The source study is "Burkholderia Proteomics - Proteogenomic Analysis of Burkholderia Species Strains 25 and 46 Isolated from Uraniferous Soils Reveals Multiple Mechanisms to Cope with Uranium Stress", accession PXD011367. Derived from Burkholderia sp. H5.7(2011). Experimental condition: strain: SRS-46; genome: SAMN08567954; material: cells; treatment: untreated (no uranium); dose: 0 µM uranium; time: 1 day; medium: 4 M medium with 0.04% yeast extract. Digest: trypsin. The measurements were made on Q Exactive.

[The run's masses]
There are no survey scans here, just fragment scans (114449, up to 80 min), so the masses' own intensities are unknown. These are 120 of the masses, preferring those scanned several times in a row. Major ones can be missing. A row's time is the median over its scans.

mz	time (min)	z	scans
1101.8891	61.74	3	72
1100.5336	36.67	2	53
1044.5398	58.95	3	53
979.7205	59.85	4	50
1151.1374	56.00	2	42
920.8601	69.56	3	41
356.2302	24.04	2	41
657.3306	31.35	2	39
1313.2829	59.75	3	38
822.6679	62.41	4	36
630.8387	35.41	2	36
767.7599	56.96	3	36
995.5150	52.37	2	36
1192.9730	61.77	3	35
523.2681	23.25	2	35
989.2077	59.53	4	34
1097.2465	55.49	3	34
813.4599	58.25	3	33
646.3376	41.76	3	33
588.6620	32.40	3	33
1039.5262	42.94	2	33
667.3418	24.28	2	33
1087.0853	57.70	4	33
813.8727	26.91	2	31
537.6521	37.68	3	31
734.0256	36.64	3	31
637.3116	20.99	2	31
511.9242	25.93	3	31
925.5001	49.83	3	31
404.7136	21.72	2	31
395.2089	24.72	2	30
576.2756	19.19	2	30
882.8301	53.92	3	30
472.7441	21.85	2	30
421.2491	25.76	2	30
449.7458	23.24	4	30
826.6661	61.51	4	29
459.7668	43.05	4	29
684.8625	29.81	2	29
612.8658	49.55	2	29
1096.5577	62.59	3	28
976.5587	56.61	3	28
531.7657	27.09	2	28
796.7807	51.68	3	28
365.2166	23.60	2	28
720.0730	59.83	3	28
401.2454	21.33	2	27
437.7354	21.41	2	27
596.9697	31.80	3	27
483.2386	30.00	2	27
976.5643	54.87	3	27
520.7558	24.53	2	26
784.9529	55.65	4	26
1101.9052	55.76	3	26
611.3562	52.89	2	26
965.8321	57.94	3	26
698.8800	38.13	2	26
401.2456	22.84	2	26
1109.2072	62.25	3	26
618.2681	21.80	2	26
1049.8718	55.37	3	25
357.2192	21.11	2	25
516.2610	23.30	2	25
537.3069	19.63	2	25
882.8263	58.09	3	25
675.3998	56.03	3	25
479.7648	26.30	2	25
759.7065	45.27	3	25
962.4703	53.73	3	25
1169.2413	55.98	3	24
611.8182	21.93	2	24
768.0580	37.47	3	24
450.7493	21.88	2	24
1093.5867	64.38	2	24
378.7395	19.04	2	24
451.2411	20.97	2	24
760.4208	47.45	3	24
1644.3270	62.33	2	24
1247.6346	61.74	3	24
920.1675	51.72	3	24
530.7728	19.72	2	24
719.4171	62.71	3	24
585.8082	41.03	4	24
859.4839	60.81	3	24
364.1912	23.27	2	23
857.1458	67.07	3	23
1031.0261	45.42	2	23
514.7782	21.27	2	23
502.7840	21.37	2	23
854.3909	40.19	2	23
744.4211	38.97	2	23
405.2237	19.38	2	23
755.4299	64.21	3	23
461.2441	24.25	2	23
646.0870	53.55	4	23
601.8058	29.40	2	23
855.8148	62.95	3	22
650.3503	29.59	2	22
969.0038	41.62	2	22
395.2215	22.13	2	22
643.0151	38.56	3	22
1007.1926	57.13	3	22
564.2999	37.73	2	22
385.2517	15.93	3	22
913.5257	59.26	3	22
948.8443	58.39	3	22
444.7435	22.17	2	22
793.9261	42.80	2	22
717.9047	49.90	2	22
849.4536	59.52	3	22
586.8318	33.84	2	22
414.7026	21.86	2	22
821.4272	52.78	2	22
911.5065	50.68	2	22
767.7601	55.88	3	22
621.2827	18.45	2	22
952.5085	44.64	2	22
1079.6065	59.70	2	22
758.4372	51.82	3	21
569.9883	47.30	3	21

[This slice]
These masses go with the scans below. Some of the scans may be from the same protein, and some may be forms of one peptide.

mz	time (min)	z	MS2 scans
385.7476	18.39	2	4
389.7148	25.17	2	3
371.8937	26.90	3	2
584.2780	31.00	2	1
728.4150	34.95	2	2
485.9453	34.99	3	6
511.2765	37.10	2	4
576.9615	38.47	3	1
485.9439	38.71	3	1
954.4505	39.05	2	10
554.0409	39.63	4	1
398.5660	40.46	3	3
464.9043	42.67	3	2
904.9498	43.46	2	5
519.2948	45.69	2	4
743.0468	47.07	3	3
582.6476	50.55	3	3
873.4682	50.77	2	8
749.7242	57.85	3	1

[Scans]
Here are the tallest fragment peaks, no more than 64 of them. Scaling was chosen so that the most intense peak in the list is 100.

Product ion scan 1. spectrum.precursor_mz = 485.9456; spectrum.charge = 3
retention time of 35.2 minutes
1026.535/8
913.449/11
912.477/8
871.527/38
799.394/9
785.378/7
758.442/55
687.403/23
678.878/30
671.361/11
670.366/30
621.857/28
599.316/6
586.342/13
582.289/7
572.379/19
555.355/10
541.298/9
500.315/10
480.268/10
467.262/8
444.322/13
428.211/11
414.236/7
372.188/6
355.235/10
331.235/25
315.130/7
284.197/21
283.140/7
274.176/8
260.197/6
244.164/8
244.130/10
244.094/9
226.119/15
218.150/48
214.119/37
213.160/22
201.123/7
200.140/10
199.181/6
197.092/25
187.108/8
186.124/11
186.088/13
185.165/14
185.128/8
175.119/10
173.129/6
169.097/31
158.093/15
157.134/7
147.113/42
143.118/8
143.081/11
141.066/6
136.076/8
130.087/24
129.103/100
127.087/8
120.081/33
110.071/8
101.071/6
Fragment assignments: 101.071 -> immonium Q, 129.103 -> y1-18, 130.087 -> y1-17, 147.113 -> y1, 157.134 -> internal-LA-28, 158.093 -> internal-NA-28, 185.128 -> internal-LA, 186.088 -> internal-NA, 186.124 -> a2, 197.092 -> b2-17, 200.140 -> y2-18, 201.123 -> y2-17, 214.119 -> b2, 218.150 -> y2, 244.094 -> internal-DQ, 244.130 -> internal-DK, 315.130 -> internal-ADQ, 331.235 -> y3, 355.235 -> internal-QLL, 372.188 -> internal-AGDK, 414.236 -> internal-GDKL, 444.322 -> y4, 480.268 -> precursor-17(3+), 500.315 -> y9(2+), 555.355 -> y5-17, 572.379 -> y5, 586.342 -> y11(2+), 621.857 -> y12(2+), 678.878 -> y13(2+), 687.403 -> y6, 758.442 -> y7, 871.527 -> y8
Candidate sequences:
  VNAGDKLADQLLAK (very strong)
From: Glutamate synthase subunit beta (gltD, A0A107E150, Burkholderia cepacia)

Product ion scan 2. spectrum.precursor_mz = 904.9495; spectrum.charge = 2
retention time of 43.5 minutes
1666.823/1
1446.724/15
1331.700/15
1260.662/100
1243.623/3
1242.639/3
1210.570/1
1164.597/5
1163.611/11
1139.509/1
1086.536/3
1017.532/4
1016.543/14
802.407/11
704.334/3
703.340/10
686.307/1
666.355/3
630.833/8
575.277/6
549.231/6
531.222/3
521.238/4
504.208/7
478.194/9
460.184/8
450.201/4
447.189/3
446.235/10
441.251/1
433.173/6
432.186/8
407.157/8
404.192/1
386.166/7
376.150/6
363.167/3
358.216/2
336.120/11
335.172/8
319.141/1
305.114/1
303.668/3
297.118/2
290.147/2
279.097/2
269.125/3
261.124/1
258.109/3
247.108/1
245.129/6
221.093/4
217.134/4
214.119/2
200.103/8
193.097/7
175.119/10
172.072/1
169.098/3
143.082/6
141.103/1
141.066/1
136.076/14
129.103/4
Fragment assignments: 136.076 -> immonium Y, 141.103 -> internal-AP-28, 143.082 -> b2, 169.098 -> internal-AP, 175.119 -> y1, 193.097 -> internal-GY-28, 200.103 -> b3, 217.134 -> internal-PF-28, 221.093 -> internal-GY, 245.129 -> internal-PF, 258.109 -> internal-QE, 279.097 -> internal-YD, 290.147 -> y2, 335.172 -> a4, 336.120 -> internal-GYD, 358.216 -> internal-PFL, 363.167 -> b4, 407.157 -> internal-AGYD, 446.235 -> y4, 447.189 -> internal-YDAP, 450.201 -> a5, 460.184 -> b5-18, 478.194 -> b5, 521.238 -> a6, 531.222 -> b6-18, 549.231 -> b6, 575.277 -> y5, 630.833 -> y11(2+), 666.355 -> y12(2+), 686.307 -> y6-17, 703.340 -> y6, 802.407 -> y7, 1016.543 -> y9, 1163.611 -> y10, 1243.623 -> y11-17, 1260.662 -> y11, 1331.700 -> y12, 1446.724 -> y13, 1666.823 -> y15
Candidate sequences:
  AAGYDAPFLTVQEGVDR (very strong)
From: ADP-L-glycero-D-manno-heptose-6-epimerase (rfaD, A0AA88Z3B3, Burkholderia cepacia)

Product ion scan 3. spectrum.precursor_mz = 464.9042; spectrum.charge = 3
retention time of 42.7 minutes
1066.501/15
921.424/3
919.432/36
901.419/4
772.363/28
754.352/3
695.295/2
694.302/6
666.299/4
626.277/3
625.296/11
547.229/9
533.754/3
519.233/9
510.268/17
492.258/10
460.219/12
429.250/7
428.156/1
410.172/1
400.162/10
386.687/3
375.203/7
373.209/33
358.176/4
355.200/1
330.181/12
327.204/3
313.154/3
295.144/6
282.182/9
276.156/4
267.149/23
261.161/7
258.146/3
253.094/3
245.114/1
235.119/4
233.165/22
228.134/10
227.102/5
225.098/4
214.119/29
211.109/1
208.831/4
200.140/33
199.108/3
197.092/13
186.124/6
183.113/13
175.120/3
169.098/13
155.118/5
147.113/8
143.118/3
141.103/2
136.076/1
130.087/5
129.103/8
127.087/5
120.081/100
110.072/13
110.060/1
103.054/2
Fragment assignments: 110.072 -> immonium H, 120.081 -> immonium F, 129.103 -> y1-18, 130.087 -> y1-17, 147.113 -> y1, 186.124 -> a2, 197.092 -> b2-17, 199.108 -> internal-PE-28, 200.140 -> internal-NL-28, 214.119 -> b2, 225.098 -> internal-DH-28, 227.102 -> internal-PE, 228.134 -> internal-NL, 233.165 -> internal-LF-28, 235.119 -> internal-HP, 253.094 -> internal-DH, 258.146 -> y2-18, 261.161 -> internal-LF, 267.149 -> internal-FF-28, 276.156 -> y2, 295.144 -> internal-FF, 313.154 -> y5(2+), 327.204 -> b3, 355.200 -> y3-18, 373.209 -> y3, 375.203 -> internal-NLF, 386.687 -> y6(2+), 400.162 -> internal-FDH, 410.172 -> internal-FFD, 460.219 -> y7(2+), 492.258 -> y4-18, 510.268 -> y4, 533.754 -> y8(2+), 547.229 -> internal-FFDH, 625.296 -> y5, 754.352 -> y6-18, 772.363 -> y6, 901.419 -> y7-18, 919.432 -> y7, 1066.501 -> y8
Candidate sequences:
  VNLFFFDHPEK (very strong)
From: ADP-L-glycero-D-manno-heptose-6-epimerase (rfaD, A0AA88Z3B3, Burkholderia cepacia)

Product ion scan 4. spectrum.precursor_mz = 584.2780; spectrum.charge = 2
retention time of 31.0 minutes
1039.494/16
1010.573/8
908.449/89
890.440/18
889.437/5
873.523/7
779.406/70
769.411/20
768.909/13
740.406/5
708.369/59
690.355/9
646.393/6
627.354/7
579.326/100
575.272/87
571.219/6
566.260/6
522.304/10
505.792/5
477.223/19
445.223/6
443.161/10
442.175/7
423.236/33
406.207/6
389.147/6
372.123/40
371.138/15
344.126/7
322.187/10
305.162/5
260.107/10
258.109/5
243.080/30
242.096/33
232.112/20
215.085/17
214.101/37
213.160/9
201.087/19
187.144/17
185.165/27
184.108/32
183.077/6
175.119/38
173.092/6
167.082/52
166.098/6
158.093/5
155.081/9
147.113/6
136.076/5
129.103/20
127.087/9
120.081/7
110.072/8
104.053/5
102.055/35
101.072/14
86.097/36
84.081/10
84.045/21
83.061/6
Fragment assignments: 84.045 -> immonium E-18, 101.072 -> a1, 102.055 -> immonium E, 104.053 -> immonium M, 120.081 -> immonium F, 158.093 -> y1-17, 173.092 -> internal-EA-28, 175.119 -> y1, 183.077 -> internal-EA-18, 201.087 -> internal-EA, 232.112 -> a2, 242.096 -> b2-18, 243.080 -> b2-17, 258.109 -> internal-AEG, 260.107 -> b2, 305.162 -> y2-17, 322.187 -> y2, 371.138 -> b3-18, 372.123 -> b3-17, 389.147 -> b3, 406.207 -> y3-17, 423.236 -> y3, 442.175 -> b4-18, 443.161 -> b4-17, 522.304 -> y4, 571.219 -> b5-18, 575.272 -> precursor-18(2+), 579.326 -> y5, 690.355 -> y6-18, 708.369 -> y6, 779.406 -> y7, 890.440 -> y8-18, 908.449 -> y8, 1039.494 -> y9
Candidate sequences:
  QMEAEGVTFR (very strong)
From: Glutamate synthase subunit beta (gltD, A0A107E150, Burkholderia cepacia)

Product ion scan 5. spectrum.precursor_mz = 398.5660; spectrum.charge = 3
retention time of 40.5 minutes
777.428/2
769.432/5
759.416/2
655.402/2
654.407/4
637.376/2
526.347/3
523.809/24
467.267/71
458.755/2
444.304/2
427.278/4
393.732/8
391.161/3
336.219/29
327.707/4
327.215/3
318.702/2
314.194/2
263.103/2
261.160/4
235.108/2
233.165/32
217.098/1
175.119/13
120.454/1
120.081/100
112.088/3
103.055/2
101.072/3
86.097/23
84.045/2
Fragment assignments: 84.045 -> immonium Q-17, 86.097 -> immonium L/I, 101.072 -> immonium Q, 112.088 -> immonium R-17, 120.081 -> immonium F, 175.119 -> y1, 233.165 -> a2, 235.108 -> internal-FD-28, 261.160 -> b2, 263.103 -> internal-FD, 314.194 -> y2-17, 327.707 -> y5-17(2+), 336.219 -> y5(2+), 391.161 -> internal-FDQ, 393.732 -> y6(2+), 427.278 -> y3-17, 444.304 -> y3, 458.755 -> y7-17(2+), 467.267 -> y7(2+), 523.809 -> y8(2+), 526.347 -> y4-17, 654.407 -> y5-17, 769.432 -> y6-17
Candidate sequences:
  FLFDQVIRR (very strong)
From: ADP-L-glycero-D-manno-heptose-6-epimerase (rfaD, A0AA88Z3B3, Burkholderia cepacia)

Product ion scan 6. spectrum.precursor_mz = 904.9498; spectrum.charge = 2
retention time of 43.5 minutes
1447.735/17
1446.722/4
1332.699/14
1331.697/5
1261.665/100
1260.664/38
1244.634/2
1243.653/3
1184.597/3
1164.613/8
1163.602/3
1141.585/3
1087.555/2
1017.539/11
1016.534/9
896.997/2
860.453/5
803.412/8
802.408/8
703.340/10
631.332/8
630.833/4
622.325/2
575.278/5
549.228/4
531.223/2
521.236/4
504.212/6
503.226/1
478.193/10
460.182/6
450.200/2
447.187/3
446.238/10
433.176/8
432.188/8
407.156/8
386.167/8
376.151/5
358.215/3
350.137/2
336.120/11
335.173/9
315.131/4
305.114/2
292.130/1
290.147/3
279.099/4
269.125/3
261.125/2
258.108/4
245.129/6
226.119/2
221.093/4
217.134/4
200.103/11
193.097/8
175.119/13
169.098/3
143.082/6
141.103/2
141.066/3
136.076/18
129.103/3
The same precursor as scan 2 and at about the same time. The peaks in common include scan 2's y6, y7, y9, y10, y11, y11(2+), y12 and y13.
Fragment assignments: 136.076 -> immonium Y, 143.082 -> b2, 175.119 -> y1, 200.103 -> b3, 290.147 -> y2, 292.130 -> internal-AGY, 315.131 -> internal-QEG, 336.120 -> internal-GYD, 350.137 -> internal-YDA, 358.215 -> internal-PFL, 407.156 -> internal-AGYD, 446.238 -> y4, 447.187 -> internal-YDAP, 450.200 -> a5, 460.182 -> b5-18, 478.193 -> b5, 521.236 -> a6, 531.223 -> b6-18, 549.228 -> b6, 575.278 -> y5, 622.325 -> y11-17(2+), 630.833 -> y11(2+), 703.340 -> y6, 802.408 -> y7, 803.412 -> y7+i, 1016.534 -> y9, 1017.539 -> y9+i, 1163.602 -> y10, 1260.664 -> y11, 1331.697 -> y12, 1446.722 -> y13
Candidate sequences:
  AAGYDAPFLTVQEGVDR (very strong)
From: ADP-L-glycero-D-manno-heptose-6-epimerase (rfaD, A0AA88Z3B3, Burkholderia cepacia)

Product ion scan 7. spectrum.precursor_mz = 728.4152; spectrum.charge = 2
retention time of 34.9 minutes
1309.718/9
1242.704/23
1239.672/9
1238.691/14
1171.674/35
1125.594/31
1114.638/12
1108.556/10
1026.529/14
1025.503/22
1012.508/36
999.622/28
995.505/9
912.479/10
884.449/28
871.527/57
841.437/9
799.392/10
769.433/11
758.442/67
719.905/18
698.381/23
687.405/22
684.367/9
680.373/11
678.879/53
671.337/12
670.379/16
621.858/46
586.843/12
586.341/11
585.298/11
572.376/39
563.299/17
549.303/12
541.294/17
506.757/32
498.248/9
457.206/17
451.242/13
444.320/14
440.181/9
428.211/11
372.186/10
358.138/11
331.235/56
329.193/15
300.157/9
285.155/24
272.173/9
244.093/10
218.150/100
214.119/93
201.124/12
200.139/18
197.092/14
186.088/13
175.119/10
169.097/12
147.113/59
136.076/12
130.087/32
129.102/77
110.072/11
Same neutral mass as scan 1, in a different charge state and at about the same time. Shared peaks include that scan's y4, y5, y6, y7, y8, y11(2+), y12(2+) and y13(2+).
Fragment assignments: 129.102 -> y1-18, 130.087 -> y1-17, 147.113 -> y1, 186.088 -> internal-NA, 197.092 -> b2-17, 200.139 -> y2-18, 201.124 -> y2-17, 214.119 -> b2, 218.150 -> y2, 244.093 -> internal-DQ, 285.155 -> b3, 300.157 -> internal-LAD, 331.235 -> y3, 358.138 -> internal-NAGD, 372.186 -> internal-AGDK, 440.181 -> b5-17, 444.320 -> y4, 457.206 -> b5, 498.248 -> b10-17(2+), 506.757 -> b10(2+), 563.299 -> b11(2+), 572.376 -> y5, 585.298 -> b6, 586.341 -> y11(2+), 586.843 -> y11(2+)+i, 621.858 -> y12(2+), 670.379 -> y6-17, 678.879 -> y13(2+), 680.373 -> b7-18, 687.405 -> y6, 698.381 -> b7, 719.905 -> precursor-17(2+), 758.442 -> y7, 871.527 -> y8, 884.449 -> b9, 999.622 -> y9, 1012.508 -> b10, 1108.556 -> b11-17, 1114.638 -> y10, 1125.594 -> b11, 1171.674 -> y11, 1242.704 -> y12, 1309.718 -> b13
Candidate sequences:
  VNAGDKLADQLLAK (very strong)
From: Glutamate synthase subunit beta (gltD, A0A107E150, Burkholderia cepacia)

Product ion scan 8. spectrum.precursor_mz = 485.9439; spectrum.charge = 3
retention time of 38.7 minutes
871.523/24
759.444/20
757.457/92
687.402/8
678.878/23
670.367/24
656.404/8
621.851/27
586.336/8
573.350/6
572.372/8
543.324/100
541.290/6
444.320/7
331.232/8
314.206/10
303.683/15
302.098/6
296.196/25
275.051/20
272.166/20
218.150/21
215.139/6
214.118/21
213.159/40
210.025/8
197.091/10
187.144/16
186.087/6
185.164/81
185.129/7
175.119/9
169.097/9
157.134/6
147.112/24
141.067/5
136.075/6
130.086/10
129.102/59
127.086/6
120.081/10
The same precursor as scan 1, but 3 min later. Shared peaks include scan 1's y3, y4, y5, y6, y8, y11(2+), y12(2+) and y13(2+).
Fragment assignments: 129.102 -> y1-18, 130.086 -> y1-17, 147.112 -> y1, 197.091 -> b2-17, 214.118 -> b2, 218.150 -> y2, 314.206 -> y3-17, 331.232 -> y3, 444.320 -> y4, 572.372 -> y5, 586.336 -> y11(2+), 621.851 -> y12(2+), 670.367 -> y6-17, 678.878 -> y13(2+), 687.402 -> y6, 871.523 -> y8
Candidate sequences:
  VNAGDKLADQLLAK (very strong)
From: Glutamate synthase subunit beta (gltD, A0A107E150, Burkholderia cepacia)

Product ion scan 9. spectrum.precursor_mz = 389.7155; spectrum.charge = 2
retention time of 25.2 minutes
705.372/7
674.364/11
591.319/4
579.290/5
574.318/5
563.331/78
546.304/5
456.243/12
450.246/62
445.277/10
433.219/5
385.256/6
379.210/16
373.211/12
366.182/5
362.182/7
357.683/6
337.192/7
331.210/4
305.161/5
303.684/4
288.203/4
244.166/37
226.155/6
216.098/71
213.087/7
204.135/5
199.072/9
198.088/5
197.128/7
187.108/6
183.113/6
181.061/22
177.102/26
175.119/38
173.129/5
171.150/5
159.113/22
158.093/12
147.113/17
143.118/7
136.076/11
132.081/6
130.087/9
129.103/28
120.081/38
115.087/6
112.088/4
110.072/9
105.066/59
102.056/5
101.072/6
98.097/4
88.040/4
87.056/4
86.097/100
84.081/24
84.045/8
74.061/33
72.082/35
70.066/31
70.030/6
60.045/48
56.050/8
Fragment assignments: 60.045 -> a1, 84.045 -> immonium Q-17, 86.097 -> immonium L/I, 101.072 -> immonium Q, 112.088 -> immonium R-17, 120.081 -> immonium F, 158.093 -> y1-17, 175.119 -> y1, 198.088 -> b2-18, 199.072 -> b2-17, 216.098 -> b2, 305.161 -> y2-17, 362.182 -> y3-17, 379.210 -> y3, 433.219 -> y4-17, 450.246 -> y4, 546.304 -> y5-17, 563.331 -> y5, 674.364 -> y6-17
Candidate sequences:
  SQIAGFR (strong)
From: ADP-L-glycero-D-manno-heptose-6-epimerase (rfaD, A0AA88Z3B3, Burkholderia cepacia)

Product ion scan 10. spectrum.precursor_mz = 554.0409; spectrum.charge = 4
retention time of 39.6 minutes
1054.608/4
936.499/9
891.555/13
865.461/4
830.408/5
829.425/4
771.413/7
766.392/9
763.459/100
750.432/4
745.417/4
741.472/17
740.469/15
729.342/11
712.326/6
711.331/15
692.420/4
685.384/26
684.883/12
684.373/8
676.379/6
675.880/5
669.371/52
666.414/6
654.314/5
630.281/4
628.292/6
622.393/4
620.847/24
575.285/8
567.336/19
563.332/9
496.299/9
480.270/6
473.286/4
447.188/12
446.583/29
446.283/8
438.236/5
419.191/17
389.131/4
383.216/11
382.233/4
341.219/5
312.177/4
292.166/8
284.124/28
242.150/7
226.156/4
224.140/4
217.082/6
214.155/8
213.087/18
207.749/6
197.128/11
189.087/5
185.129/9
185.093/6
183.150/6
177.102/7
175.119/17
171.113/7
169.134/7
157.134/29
Fragment assignments: 157.134 -> internal-AL-28, 169.134 -> internal-PV-28, 171.113 -> internal-VA, 175.119 -> y1, 185.093 -> internal-PD-28, 185.129 -> internal-AL, 189.087 -> internal-SE-28, 197.128 -> internal-PV, 213.087 -> internal-PD, 214.155 -> a2, 217.082 -> internal-SE, 224.140 -> b2-18, 226.156 -> internal-KP, 242.150 -> b2, 284.124 -> internal-PDA, 292.166 -> internal-YK, 312.177 -> y2, 341.219 -> b3, 382.233 -> y7(2+), 383.216 -> y3, 389.131 -> internal-DSEG, 438.236 -> b4-18, 446.283 -> y8(2+), 446.583 -> y12(3+), 447.188 -> internal-PDAY, 496.299 -> y4, 563.332 -> y10(2+), 567.336 -> y5, 575.285 -> internal-PDAYK, 620.847 -> y11(2+), 654.314 -> b6-18, 669.371 -> y12(2+), 711.331 -> b7-18, 729.342 -> b7, 763.459 -> y7, 771.413 -> y14(2+), 891.555 -> y8
Candidate sequences:
  QLVDSEGFPDAYKPVALAHR (very strong)
From: 3-beta hydroxysteroid dehydrogenase (VL15_34595, A0A0J5WFH4, Burkholderia cepacia)

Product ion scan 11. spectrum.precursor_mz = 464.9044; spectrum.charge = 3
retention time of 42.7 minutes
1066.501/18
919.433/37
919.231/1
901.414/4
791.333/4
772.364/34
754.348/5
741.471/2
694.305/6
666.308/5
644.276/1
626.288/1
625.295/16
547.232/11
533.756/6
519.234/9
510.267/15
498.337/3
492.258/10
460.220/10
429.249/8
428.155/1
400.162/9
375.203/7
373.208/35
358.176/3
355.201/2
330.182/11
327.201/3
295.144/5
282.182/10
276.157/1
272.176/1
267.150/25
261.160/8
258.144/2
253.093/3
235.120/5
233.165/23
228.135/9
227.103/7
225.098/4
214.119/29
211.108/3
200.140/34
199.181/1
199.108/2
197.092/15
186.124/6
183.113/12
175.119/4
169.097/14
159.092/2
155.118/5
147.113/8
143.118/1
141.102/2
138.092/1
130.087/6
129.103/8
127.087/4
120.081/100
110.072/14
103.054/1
The same precursor as scan 3 and at about the same time. Recurring here: scan 3's y3, y4, y5, y6, y7, y7(2+), y8 and y8(2+).
Fragment assignments: 110.072 -> immonium H, 120.081 -> immonium F, 129.103 -> y1-18, 130.087 -> y1-17, 147.113 -> y1, 186.124 -> a2, 197.092 -> b2-17, 199.108 -> internal-PE-28, 200.140 -> internal-NL-28, 214.119 -> b2, 225.098 -> internal-DH-28, 227.103 -> internal-PE, 228.135 -> internal-NL, 233.165 -> internal-LF-28, 235.120 -> internal-HP, 253.093 -> internal-DH, 258.144 -> y2-18, 261.160 -> internal-LF, 267.150 -> internal-FF-28, 276.157 -> y2, 295.144 -> internal-FF, 327.201 -> b3, 355.201 -> y3-18, 373.208 -> y3, 375.203 -> internal-NLF, 400.162 -> internal-FDH, 460.220 -> y7(2+), 492.258 -> y4-18, 510.267 -> y4, 533.756 -> y8(2+), 547.232 -> internal-FFDH, 625.295 -> y5, 754.348 -> y6-18, 772.364 -> y6, 901.414 -> y7-18, 919.433 -> y7, 1066.501 -> y8
Candidate sequences:
  VNLFFFDHPEK (very strong)
From: ADP-L-glycero-D-manno-heptose-6-epimerase (rfaD, A0AA88Z3B3, Burkholderia cepacia)

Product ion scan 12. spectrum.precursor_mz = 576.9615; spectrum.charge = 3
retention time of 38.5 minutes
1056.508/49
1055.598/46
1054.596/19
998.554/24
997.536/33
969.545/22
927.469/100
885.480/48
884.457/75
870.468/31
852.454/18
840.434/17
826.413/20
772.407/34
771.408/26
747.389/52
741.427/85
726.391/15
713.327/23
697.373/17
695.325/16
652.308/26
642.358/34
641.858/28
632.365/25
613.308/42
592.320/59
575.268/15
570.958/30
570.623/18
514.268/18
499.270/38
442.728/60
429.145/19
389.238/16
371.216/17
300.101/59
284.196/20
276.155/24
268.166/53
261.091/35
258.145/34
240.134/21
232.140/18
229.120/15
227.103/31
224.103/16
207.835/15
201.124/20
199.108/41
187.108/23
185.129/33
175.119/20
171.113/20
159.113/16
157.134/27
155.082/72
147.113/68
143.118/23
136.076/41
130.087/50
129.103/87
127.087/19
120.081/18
Fragment assignments: -
Candidate sequences: unidentified

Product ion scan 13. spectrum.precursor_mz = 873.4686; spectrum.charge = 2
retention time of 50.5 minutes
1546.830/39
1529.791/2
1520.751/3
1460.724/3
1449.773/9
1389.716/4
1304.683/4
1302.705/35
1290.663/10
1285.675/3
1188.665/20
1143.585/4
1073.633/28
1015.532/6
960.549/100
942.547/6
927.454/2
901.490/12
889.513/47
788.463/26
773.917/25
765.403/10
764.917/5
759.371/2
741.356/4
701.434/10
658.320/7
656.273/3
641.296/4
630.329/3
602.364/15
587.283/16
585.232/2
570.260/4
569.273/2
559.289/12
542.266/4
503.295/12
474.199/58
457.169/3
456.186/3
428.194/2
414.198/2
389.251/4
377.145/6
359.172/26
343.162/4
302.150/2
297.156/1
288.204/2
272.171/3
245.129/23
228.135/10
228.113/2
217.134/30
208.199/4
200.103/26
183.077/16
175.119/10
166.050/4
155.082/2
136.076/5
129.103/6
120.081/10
Fragment assignments: 120.081 -> immonium F, 175.119 -> y1, 183.077 -> b2-17, 200.103 -> b2, 217.134 -> internal-PF-28, 245.129 -> internal-PF, 288.204 -> y2, 297.156 -> b3, 343.162 -> internal-NDI, 359.172 -> internal-PFN, 377.145 -> internal-FND, 389.251 -> y3, 414.198 -> internal-NDIA, 474.199 -> internal-PFND, 503.295 -> y4, 587.283 -> internal-PFNDI, 602.364 -> y5, 656.273 -> b6-17, 658.320 -> internal-PFNDIA, 701.434 -> y6, 764.917 -> y14-18(2+), 765.403 -> y14-17(2+), 773.917 -> y14(2+), 889.513 -> y8, 942.547 -> y9-18, 960.549 -> y9, 1073.633 -> y10, 1188.665 -> y11, 1285.675 -> y12-17, 1302.705 -> y12, 1449.773 -> y13, 1529.791 -> y14-17, 1546.830 -> y14
Candidate sequences:
  AQPFNDIASTVVNTLR (very strong)
From: ADP-L-glycero-D-manno-heptose-6-epimerase (rfaD, A0AA88Z3B3, Burkholderia cepacia)

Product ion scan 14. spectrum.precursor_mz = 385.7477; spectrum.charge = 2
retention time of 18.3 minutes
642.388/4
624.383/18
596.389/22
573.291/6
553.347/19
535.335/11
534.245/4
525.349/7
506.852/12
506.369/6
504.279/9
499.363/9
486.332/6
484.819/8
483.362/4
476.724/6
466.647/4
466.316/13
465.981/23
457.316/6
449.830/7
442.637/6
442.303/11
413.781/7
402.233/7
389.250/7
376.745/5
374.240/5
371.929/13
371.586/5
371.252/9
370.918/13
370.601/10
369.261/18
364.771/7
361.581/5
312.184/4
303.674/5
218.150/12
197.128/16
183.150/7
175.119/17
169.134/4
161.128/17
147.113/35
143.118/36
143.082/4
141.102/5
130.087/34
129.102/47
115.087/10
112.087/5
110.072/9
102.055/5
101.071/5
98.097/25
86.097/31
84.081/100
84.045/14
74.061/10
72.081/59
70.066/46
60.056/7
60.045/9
Fragment assignments: 60.045 -> immonium S, 70.066 -> immonium P, 72.081 -> immonium V, 84.081 -> immonium K-17, 86.097 -> immonium L/I, 112.087 -> immonium R-17, 129.102 -> y1-18, 130.087 -> y1-17, 147.113 -> y1, 218.150 -> y2, 369.261 -> b3, 376.745 -> precursor-18(2+), 402.233 -> y4, 466.316 -> b4, 525.349 -> a5, 535.335 -> b5-18, 553.347 -> b5, 596.389 -> a6, 624.383 -> b6
Candidate sequences:
  RVLPSAK (strong)
From: ADP-L-glycero-D-manno-heptose-6-epimerase (rfaD, A0AA88Z3B3, Burkholderia cepacia)

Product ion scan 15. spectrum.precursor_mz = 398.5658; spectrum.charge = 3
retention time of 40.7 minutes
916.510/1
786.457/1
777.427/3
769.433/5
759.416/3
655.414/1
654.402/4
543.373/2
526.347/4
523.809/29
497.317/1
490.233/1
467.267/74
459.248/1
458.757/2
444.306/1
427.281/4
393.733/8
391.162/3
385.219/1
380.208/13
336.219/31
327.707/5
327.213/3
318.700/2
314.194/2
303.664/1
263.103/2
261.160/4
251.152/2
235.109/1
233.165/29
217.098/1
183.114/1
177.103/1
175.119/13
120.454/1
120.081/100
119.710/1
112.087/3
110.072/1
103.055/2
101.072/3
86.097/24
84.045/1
Same precursor as scan 5 and at about the same time. The peaks in common include that scan's b2, y1, y3, y5(2+), y6(2+), y7(2+) and y8(2+).
Fragment assignments: 84.045 -> immonium Q-17, 86.097 -> immonium L/I, 101.072 -> immonium Q, 112.087 -> immonium R-17, 120.081 -> immonium F, 175.119 -> y1, 233.165 -> a2, 235.109 -> internal-FD-28, 261.160 -> b2, 263.103 -> internal-FD, 314.194 -> y2-17, 327.707 -> y5-17(2+), 336.219 -> y5(2+), 385.219 -> y6-17(2+), 391.162 -> internal-FDQ, 393.733 -> y6(2+), 427.281 -> y3-17, 444.306 -> y3, 458.757 -> y7-17(2+), 467.267 -> y7(2+), 490.233 -> internal-FDQV, 497.317 -> internal-QVIR, 523.809 -> y8(2+), 526.347 -> y4-17, 543.373 -> y4, 654.402 -> y5-17, 769.433 -> y6-17, 786.457 -> y6
Candidate sequences:
  FLFDQVIRR (very strong)
From: ADP-L-glycero-D-manno-heptose-6-epimerase (rfaD, A0AA88Z3B3, Burkholderia cepacia)

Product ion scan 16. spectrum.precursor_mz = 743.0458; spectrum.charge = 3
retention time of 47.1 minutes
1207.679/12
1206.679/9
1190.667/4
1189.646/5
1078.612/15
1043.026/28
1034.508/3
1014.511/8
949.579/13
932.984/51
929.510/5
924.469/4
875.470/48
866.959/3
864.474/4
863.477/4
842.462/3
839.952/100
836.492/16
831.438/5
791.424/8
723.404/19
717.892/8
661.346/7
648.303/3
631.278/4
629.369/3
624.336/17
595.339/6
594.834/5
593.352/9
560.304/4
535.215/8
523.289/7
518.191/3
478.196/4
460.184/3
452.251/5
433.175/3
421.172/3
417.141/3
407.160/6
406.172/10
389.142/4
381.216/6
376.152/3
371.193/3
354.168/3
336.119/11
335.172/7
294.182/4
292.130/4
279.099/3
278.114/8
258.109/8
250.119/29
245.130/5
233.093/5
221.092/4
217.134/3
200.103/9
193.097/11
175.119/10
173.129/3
Against scan 6, the neutral mass is about 418.23 Da heavier. Shared peaks include scan 6's b3, b5 and y1. Moved by the same mass, divided by the ion's charge: scan 6's y4 to 864.474 (y7 here), y11(2+) to 839.952 (y14(2+) here).
Fragment assignments: 175.119 -> y1, 193.097 -> internal-GY-28, 200.103 -> b3, 217.134 -> internal-PF-28, 221.092 -> internal-GY, 245.130 -> internal-PF, 258.109 -> internal-QE, 279.099 -> internal-YD, 292.130 -> internal-AGY, 336.119 -> internal-GYD, 407.160 -> internal-AGYD, 460.184 -> b5-18, 478.196 -> b5, 593.352 -> y4, 661.346 -> y11(2+), 717.892 -> y12(2+), 791.424 -> y13(2+), 831.438 -> y14-17(2+), 839.952 -> y14(2+), 864.474 -> y7, 866.959 -> y15-17(2+), 875.470 -> y15(2+), 924.469 -> y16-17(2+), 932.984 -> y16(2+), 1014.511 -> y17(2+), 1034.508 -> y18-17(2+), 1043.026 -> y18(2+)
Candidate sequences:
  AAGYDAPFLTVQEGVDRYVR (very strong)
From: ADP-L-glycero-D-manno-heptose-6-epimerase (rfaD, A0AA88Z3B3, Burkholderia cepacia)

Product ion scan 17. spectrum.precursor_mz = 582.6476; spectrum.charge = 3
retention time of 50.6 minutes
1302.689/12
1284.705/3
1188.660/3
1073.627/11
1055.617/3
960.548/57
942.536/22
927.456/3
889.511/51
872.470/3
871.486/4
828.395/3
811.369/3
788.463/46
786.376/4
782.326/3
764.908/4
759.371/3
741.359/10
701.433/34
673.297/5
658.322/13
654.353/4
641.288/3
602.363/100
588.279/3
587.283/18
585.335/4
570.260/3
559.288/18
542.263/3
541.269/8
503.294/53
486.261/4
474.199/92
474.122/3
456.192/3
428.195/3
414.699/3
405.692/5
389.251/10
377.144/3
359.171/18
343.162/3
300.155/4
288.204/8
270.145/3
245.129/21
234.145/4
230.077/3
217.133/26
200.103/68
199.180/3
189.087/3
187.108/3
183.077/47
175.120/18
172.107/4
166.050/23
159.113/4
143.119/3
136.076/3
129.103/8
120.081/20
The same neutral mass as scan 13, at another charge and at about the same time. Shared peaks include that scan's y3, y4, y5, y6, y8, y9, y10 and y11.
Fragment assignments: 120.081 -> immonium F, 172.107 -> a2, 175.120 -> y1, 183.077 -> b2-17, 189.087 -> internal-ST, 200.103 -> b2, 217.133 -> internal-PF-28, 230.077 -> internal-ND, 245.129 -> internal-PF, 288.204 -> y2, 300.155 -> internal-DIA, 343.162 -> internal-NDI, 359.171 -> internal-PFN, 377.144 -> internal-FND, 389.251 -> y3, 474.199 -> internal-PFND, 503.294 -> y4, 585.335 -> y5-17, 587.283 -> internal-PFNDI, 602.363 -> y5, 658.322 -> internal-PFNDIA, 673.297 -> b6, 701.433 -> y6, 764.908 -> y14-18(2+), 786.376 -> b7, 889.511 -> y8, 942.536 -> y9-18, 960.548 -> y9, 1055.617 -> y10-18, 1073.627 -> y10, 1188.660 -> y11
Candidate sequences:
  AQPFNDIASTVVNTLR (strong)
From: ADP-L-glycero-D-manno-heptose-6-epimerase (rfaD, A0AA88Z3B3, Burkholderia cepacia)

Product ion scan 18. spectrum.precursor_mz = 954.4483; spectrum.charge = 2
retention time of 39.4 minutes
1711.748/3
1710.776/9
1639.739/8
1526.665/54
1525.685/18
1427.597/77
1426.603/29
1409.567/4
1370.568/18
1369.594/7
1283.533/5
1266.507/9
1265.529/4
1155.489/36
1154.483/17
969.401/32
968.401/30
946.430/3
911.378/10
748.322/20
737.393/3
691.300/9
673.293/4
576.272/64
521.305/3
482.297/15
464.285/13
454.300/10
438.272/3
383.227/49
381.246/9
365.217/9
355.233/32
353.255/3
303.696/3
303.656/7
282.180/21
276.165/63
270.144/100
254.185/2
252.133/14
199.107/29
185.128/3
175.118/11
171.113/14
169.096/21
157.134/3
Fragment assignments: -
Candidate sequences: unidentified

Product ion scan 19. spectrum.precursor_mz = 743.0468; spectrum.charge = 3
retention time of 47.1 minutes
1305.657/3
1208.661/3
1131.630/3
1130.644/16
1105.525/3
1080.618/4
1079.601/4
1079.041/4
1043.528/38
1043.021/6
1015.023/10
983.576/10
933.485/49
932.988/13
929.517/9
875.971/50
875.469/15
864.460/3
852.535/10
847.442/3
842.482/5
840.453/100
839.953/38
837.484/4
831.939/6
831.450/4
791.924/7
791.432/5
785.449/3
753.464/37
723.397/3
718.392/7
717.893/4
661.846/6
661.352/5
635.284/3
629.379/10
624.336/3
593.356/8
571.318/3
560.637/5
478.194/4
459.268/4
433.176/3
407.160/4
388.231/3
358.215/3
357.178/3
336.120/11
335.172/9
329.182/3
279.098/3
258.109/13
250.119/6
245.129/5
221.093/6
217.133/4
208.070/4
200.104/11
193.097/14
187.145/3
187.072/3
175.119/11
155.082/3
Same precursor as scan 16 and at about the same time. Shared peaks include that scan's y7, y11(2+), y12(2+), y13(2+), y14(2+), y15(2+), y16(2+) and y18(2+).
Fragment assignments: 175.119 -> y1, 200.104 -> b3, 478.194 -> b5, 593.356 -> y4, 661.352 -> y11(2+), 717.893 -> y12(2+), 791.432 -> y13(2+), 831.450 -> y14-17(2+), 839.953 -> y14(2+), 847.442 -> y7-17, 864.460 -> y7, 875.469 -> y15(2+), 932.988 -> y16(2+), 1043.021 -> y18(2+)
Candidate sequences:
  AAGYDAPFLTVQEGVDRYVR (very strong)
From: ADP-L-glycero-D-manno-heptose-6-epimerase (rfaD, A0AA88Z3B3, Burkholderia cepacia)

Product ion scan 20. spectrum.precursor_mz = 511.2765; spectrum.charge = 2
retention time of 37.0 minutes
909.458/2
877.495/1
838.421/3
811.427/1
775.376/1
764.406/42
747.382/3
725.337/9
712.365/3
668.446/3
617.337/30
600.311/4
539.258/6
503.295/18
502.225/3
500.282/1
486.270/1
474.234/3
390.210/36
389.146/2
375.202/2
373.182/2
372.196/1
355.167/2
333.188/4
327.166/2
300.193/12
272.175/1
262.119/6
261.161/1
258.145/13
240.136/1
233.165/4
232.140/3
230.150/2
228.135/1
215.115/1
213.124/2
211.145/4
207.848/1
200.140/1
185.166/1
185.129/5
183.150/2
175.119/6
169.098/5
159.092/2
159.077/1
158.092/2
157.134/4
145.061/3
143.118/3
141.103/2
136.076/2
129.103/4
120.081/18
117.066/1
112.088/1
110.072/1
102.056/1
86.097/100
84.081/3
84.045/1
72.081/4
Fragment assignments: 86.097 -> immonium L/I, 112.088 -> immonium R-17, 117.066 -> a2, 120.081 -> immonium F, 145.061 -> b2, 158.092 -> y1-17, 159.077 -> internal-GT, 175.119 -> y1, 200.140 -> internal-NL-28, 215.115 -> y2-17, 228.135 -> internal-NL, 230.150 -> a3, 232.140 -> y2, 233.165 -> internal-IF-28, 240.136 -> b3-18, 258.145 -> b3, 261.161 -> internal-IF, 262.119 -> internal-FN, 333.188 -> y3, 372.196 -> y4-18, 373.182 -> y4-17, 375.202 -> internal-IFN, 390.210 -> y4, 486.270 -> y5-17, 502.225 -> b5-17, 503.295 -> y5, 600.311 -> y6-17, 617.337 -> y6, 747.382 -> y7-17, 764.406 -> y7, 877.495 -> y8
Candidate sequences:
  SGIFNLGTGR (very strong)
From: ADP-L-glycero-D-manno-heptose-6-epimerase (rfaD, A0AA88Z3B3, Burkholderia cepacia)

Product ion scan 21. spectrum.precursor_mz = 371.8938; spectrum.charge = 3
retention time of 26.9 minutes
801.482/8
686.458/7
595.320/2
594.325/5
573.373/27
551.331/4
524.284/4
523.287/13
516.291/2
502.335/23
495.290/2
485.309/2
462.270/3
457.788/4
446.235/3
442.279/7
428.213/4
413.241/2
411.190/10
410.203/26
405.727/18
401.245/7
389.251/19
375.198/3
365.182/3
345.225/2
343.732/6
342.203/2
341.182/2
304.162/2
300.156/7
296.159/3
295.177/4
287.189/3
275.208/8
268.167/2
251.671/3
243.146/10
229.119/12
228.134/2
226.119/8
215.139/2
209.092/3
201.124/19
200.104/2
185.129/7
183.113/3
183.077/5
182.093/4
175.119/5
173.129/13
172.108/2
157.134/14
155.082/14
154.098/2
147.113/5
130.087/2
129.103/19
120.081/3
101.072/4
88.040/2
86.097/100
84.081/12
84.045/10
Fragment assignments: 84.045 -> immonium Q-17, 84.081 -> immonium K-17, 86.097 -> immonium L/I, 88.040 -> immonium D, 101.072 -> immonium Q, 129.103 -> y1-18, 130.087 -> y1-17, 147.113 -> y1, 157.134 -> a2, 185.129 -> b2, 243.146 -> internal-K(cam)G, 287.189 -> y5(2+), 300.156 -> b3, 343.732 -> y6(2+), 389.251 -> y3, 410.203 -> b4-18, 411.190 -> b4-17, 428.213 -> b4, 442.279 -> y4-18, 523.287 -> b5-18, 573.373 -> y5, 686.458 -> y6
Candidate sequences:
  LADQLLAK(cam)GK (weak)
From: Glutamate synthase subunit beta (gltD, A0A107E150, Burkholderia cepacia), if the peptide is right

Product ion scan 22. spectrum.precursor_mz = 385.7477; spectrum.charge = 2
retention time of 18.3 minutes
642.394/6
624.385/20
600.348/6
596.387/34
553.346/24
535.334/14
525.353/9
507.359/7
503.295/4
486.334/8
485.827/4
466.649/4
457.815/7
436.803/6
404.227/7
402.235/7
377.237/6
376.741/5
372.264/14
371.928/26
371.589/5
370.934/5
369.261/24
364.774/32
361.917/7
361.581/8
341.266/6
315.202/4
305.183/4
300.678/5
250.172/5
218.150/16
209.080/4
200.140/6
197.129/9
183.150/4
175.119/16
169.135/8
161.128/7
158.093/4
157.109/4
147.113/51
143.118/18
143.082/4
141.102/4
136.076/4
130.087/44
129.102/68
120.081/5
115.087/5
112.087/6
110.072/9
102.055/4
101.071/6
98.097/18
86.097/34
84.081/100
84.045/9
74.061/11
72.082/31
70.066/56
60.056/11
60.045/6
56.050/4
The same precursor as scan 14 and at about the same time. The peaks in common include that scan's b3, b5, b6, y1, y2 and y4.
Fragment assignments: 60.045 -> immonium S, 70.066 -> immonium P, 72.082 -> immonium V, 84.081 -> immonium K-17, 86.097 -> immonium L/I, 112.087 -> immonium R-17, 129.102 -> y1-18, 130.087 -> y1-17, 147.113 -> y1, 200.140 -> y2-18, 218.150 -> y2, 305.183 -> y3, 341.266 -> a3, 369.261 -> b3, 376.741 -> precursor-18(2+), 377.237 -> precursor-17(2+), 402.235 -> y4, 525.353 -> a5, 535.334 -> b5-18, 553.346 -> b5, 596.387 -> a6, 624.385 -> b6
Candidate sequences:
  RVLPSAK (strong)
From: ADP-L-glycero-D-manno-heptose-6-epimerase (rfaD, A0AA88Z3B3, Burkholderia cepacia)

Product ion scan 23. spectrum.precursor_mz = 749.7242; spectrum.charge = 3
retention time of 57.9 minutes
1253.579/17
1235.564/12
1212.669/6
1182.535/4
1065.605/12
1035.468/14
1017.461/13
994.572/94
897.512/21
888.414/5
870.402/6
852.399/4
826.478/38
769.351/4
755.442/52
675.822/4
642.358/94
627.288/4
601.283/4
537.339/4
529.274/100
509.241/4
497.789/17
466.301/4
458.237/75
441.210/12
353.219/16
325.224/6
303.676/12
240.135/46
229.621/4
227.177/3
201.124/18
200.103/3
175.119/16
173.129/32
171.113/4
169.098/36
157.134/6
Fragment assignments: 169.098 -> internal-AP, 173.129 -> a2, 175.119 -> y1, 201.124 -> b2, 227.177 -> internal-LI, 229.621 -> y4(2+), 240.135 -> b3-18, 353.219 -> internal-PAAL, 441.210 -> y4-17, 458.237 -> y4, 466.301 -> internal-PAALI, 497.789 -> y10(2+), 529.274 -> y5, 537.339 -> internal-PAALIA, 601.283 -> b6, 642.358 -> y6, 755.442 -> y7, 769.351 -> b7-18, 826.478 -> y8, 870.402 -> b8-18, 888.414 -> b8, 897.512 -> y9, 994.572 -> y10, 1017.461 -> b9-18, 1035.468 -> b9, 1065.605 -> y11, 1182.535 -> b10, 1212.669 -> y12, 1235.564 -> b11-18, 1253.579 -> b11
Candidate sequences:
  TVGDLDWTFFAPAALIAPGER (very strong)
From: 3-beta hydroxysteroid dehydrogenase (VL15_34595, A0A0J5WFH4, Burkholderia cepacia)

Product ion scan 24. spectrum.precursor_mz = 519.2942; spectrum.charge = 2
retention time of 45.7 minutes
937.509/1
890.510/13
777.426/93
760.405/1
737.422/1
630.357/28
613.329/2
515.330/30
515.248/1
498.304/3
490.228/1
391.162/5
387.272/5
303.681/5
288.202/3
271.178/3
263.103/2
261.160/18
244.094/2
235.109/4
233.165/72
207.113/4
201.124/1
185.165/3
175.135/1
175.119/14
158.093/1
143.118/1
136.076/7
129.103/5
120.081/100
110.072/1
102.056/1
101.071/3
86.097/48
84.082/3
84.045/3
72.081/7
Compared with scan 15, this peptide measures about 156.10 Da lighter. Shared peaks include that scan's b2 and y1. Moved by the same mass: that scan's y3 to 288.202 (y2 here), y4 to 387.272 (y3 here), y6 to 630.357 (y5 here).
Fragment assignments: 72.081 -> immonium V, 84.045 -> immonium Q-17, 86.097 -> immonium L/I, 101.071 -> immonium Q, 120.081 -> immonium F, 158.093 -> y1-17, 175.119 -> y1, 233.165 -> a2, 235.109 -> internal-FD-28, 244.094 -> internal-DQ, 261.160 -> b2, 263.103 -> internal-FD, 271.178 -> y2-17, 288.202 -> y2, 387.272 -> y3, 391.162 -> internal-FDQ, 490.228 -> internal-FDQV, 498.304 -> y4-17, 515.330 -> y4, 613.329 -> y5-17, 630.357 -> y5, 760.405 -> y6-17, 777.426 -> y6, 890.510 -> y7
Candidate sequences:
  FLFDQVIR (very strong)
From: ADP-L-glycero-D-manno-heptose-6-epimerase (rfaD, A0AA88Z3B3, Burkholderia cepacia)

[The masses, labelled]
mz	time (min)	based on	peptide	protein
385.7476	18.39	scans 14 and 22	RVLPSAK	rfaD
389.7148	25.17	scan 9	SQIAGFR	rfaD
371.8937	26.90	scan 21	LADQLLAK(cam)GK (uncertain)	gltD, if the peptide is right
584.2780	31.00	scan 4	QMEAEGVTFR	gltD
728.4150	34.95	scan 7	VNAGDKLADQLLAK	gltD
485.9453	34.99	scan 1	VNAGDKLADQLLAK	gltD
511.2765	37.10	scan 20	SGIFNLGTGR	rfaD
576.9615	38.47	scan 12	unknown	-
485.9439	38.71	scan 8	VNAGDKLADQLLAK	gltD
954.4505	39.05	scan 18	unknown	-
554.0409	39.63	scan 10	QLVDSEGFPDAYKPVALAHR	3-beta hydroxysteroid dehydrogenase (A0A0J5WFH4)
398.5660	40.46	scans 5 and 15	FLFDQVIRR	rfaD
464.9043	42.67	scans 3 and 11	VNLFFFDHPEK	rfaD
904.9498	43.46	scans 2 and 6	AAGYDAPFLTVQEGVDR	rfaD
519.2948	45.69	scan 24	FLFDQVIR	rfaD
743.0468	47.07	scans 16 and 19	AAGYDAPFLTVQEGVDRYVR	rfaD
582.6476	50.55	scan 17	AQPFNDIASTVVNTLR	rfaD
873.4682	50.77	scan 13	AQPFNDIASTVVNTLR	rfaD
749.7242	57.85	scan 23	TVGDLDWTFFAPAALIAPGER	3-beta hydroxysteroid dehydrogenase (A0A0J5WFH4)

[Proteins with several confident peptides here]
- Scans 1, 4, 7 and 8: 2 peptides of Glutamate synthase subunit beta (gltD, A0A107E150, Burkholderia cepacia). These scans cover residues 202-211 and 280-293 of its 488 residues. Scan 21 may belong here too.
- Scans 2, 3, 5, 6, 9, 11, 13, 14, 15, 16, 17, 19, 20, 22 and 24: 9 peptides of ADP-L-glycero-D-manno-heptose-6-epimerase (rfaD, A0AA88Z3B3, Burkholderia cepacia). These scans cover residues 144-165, 224-260 and 305-324 of its 330 residues.
- Scans 10 and 23: 2 peptides of 3-beta hydroxysteroid dehydrogenase (VL15_34595, A0A0J5WFH4, Burkholderia cepacia). These scans cover residues 118-137 and 145-165 of its 213 residues.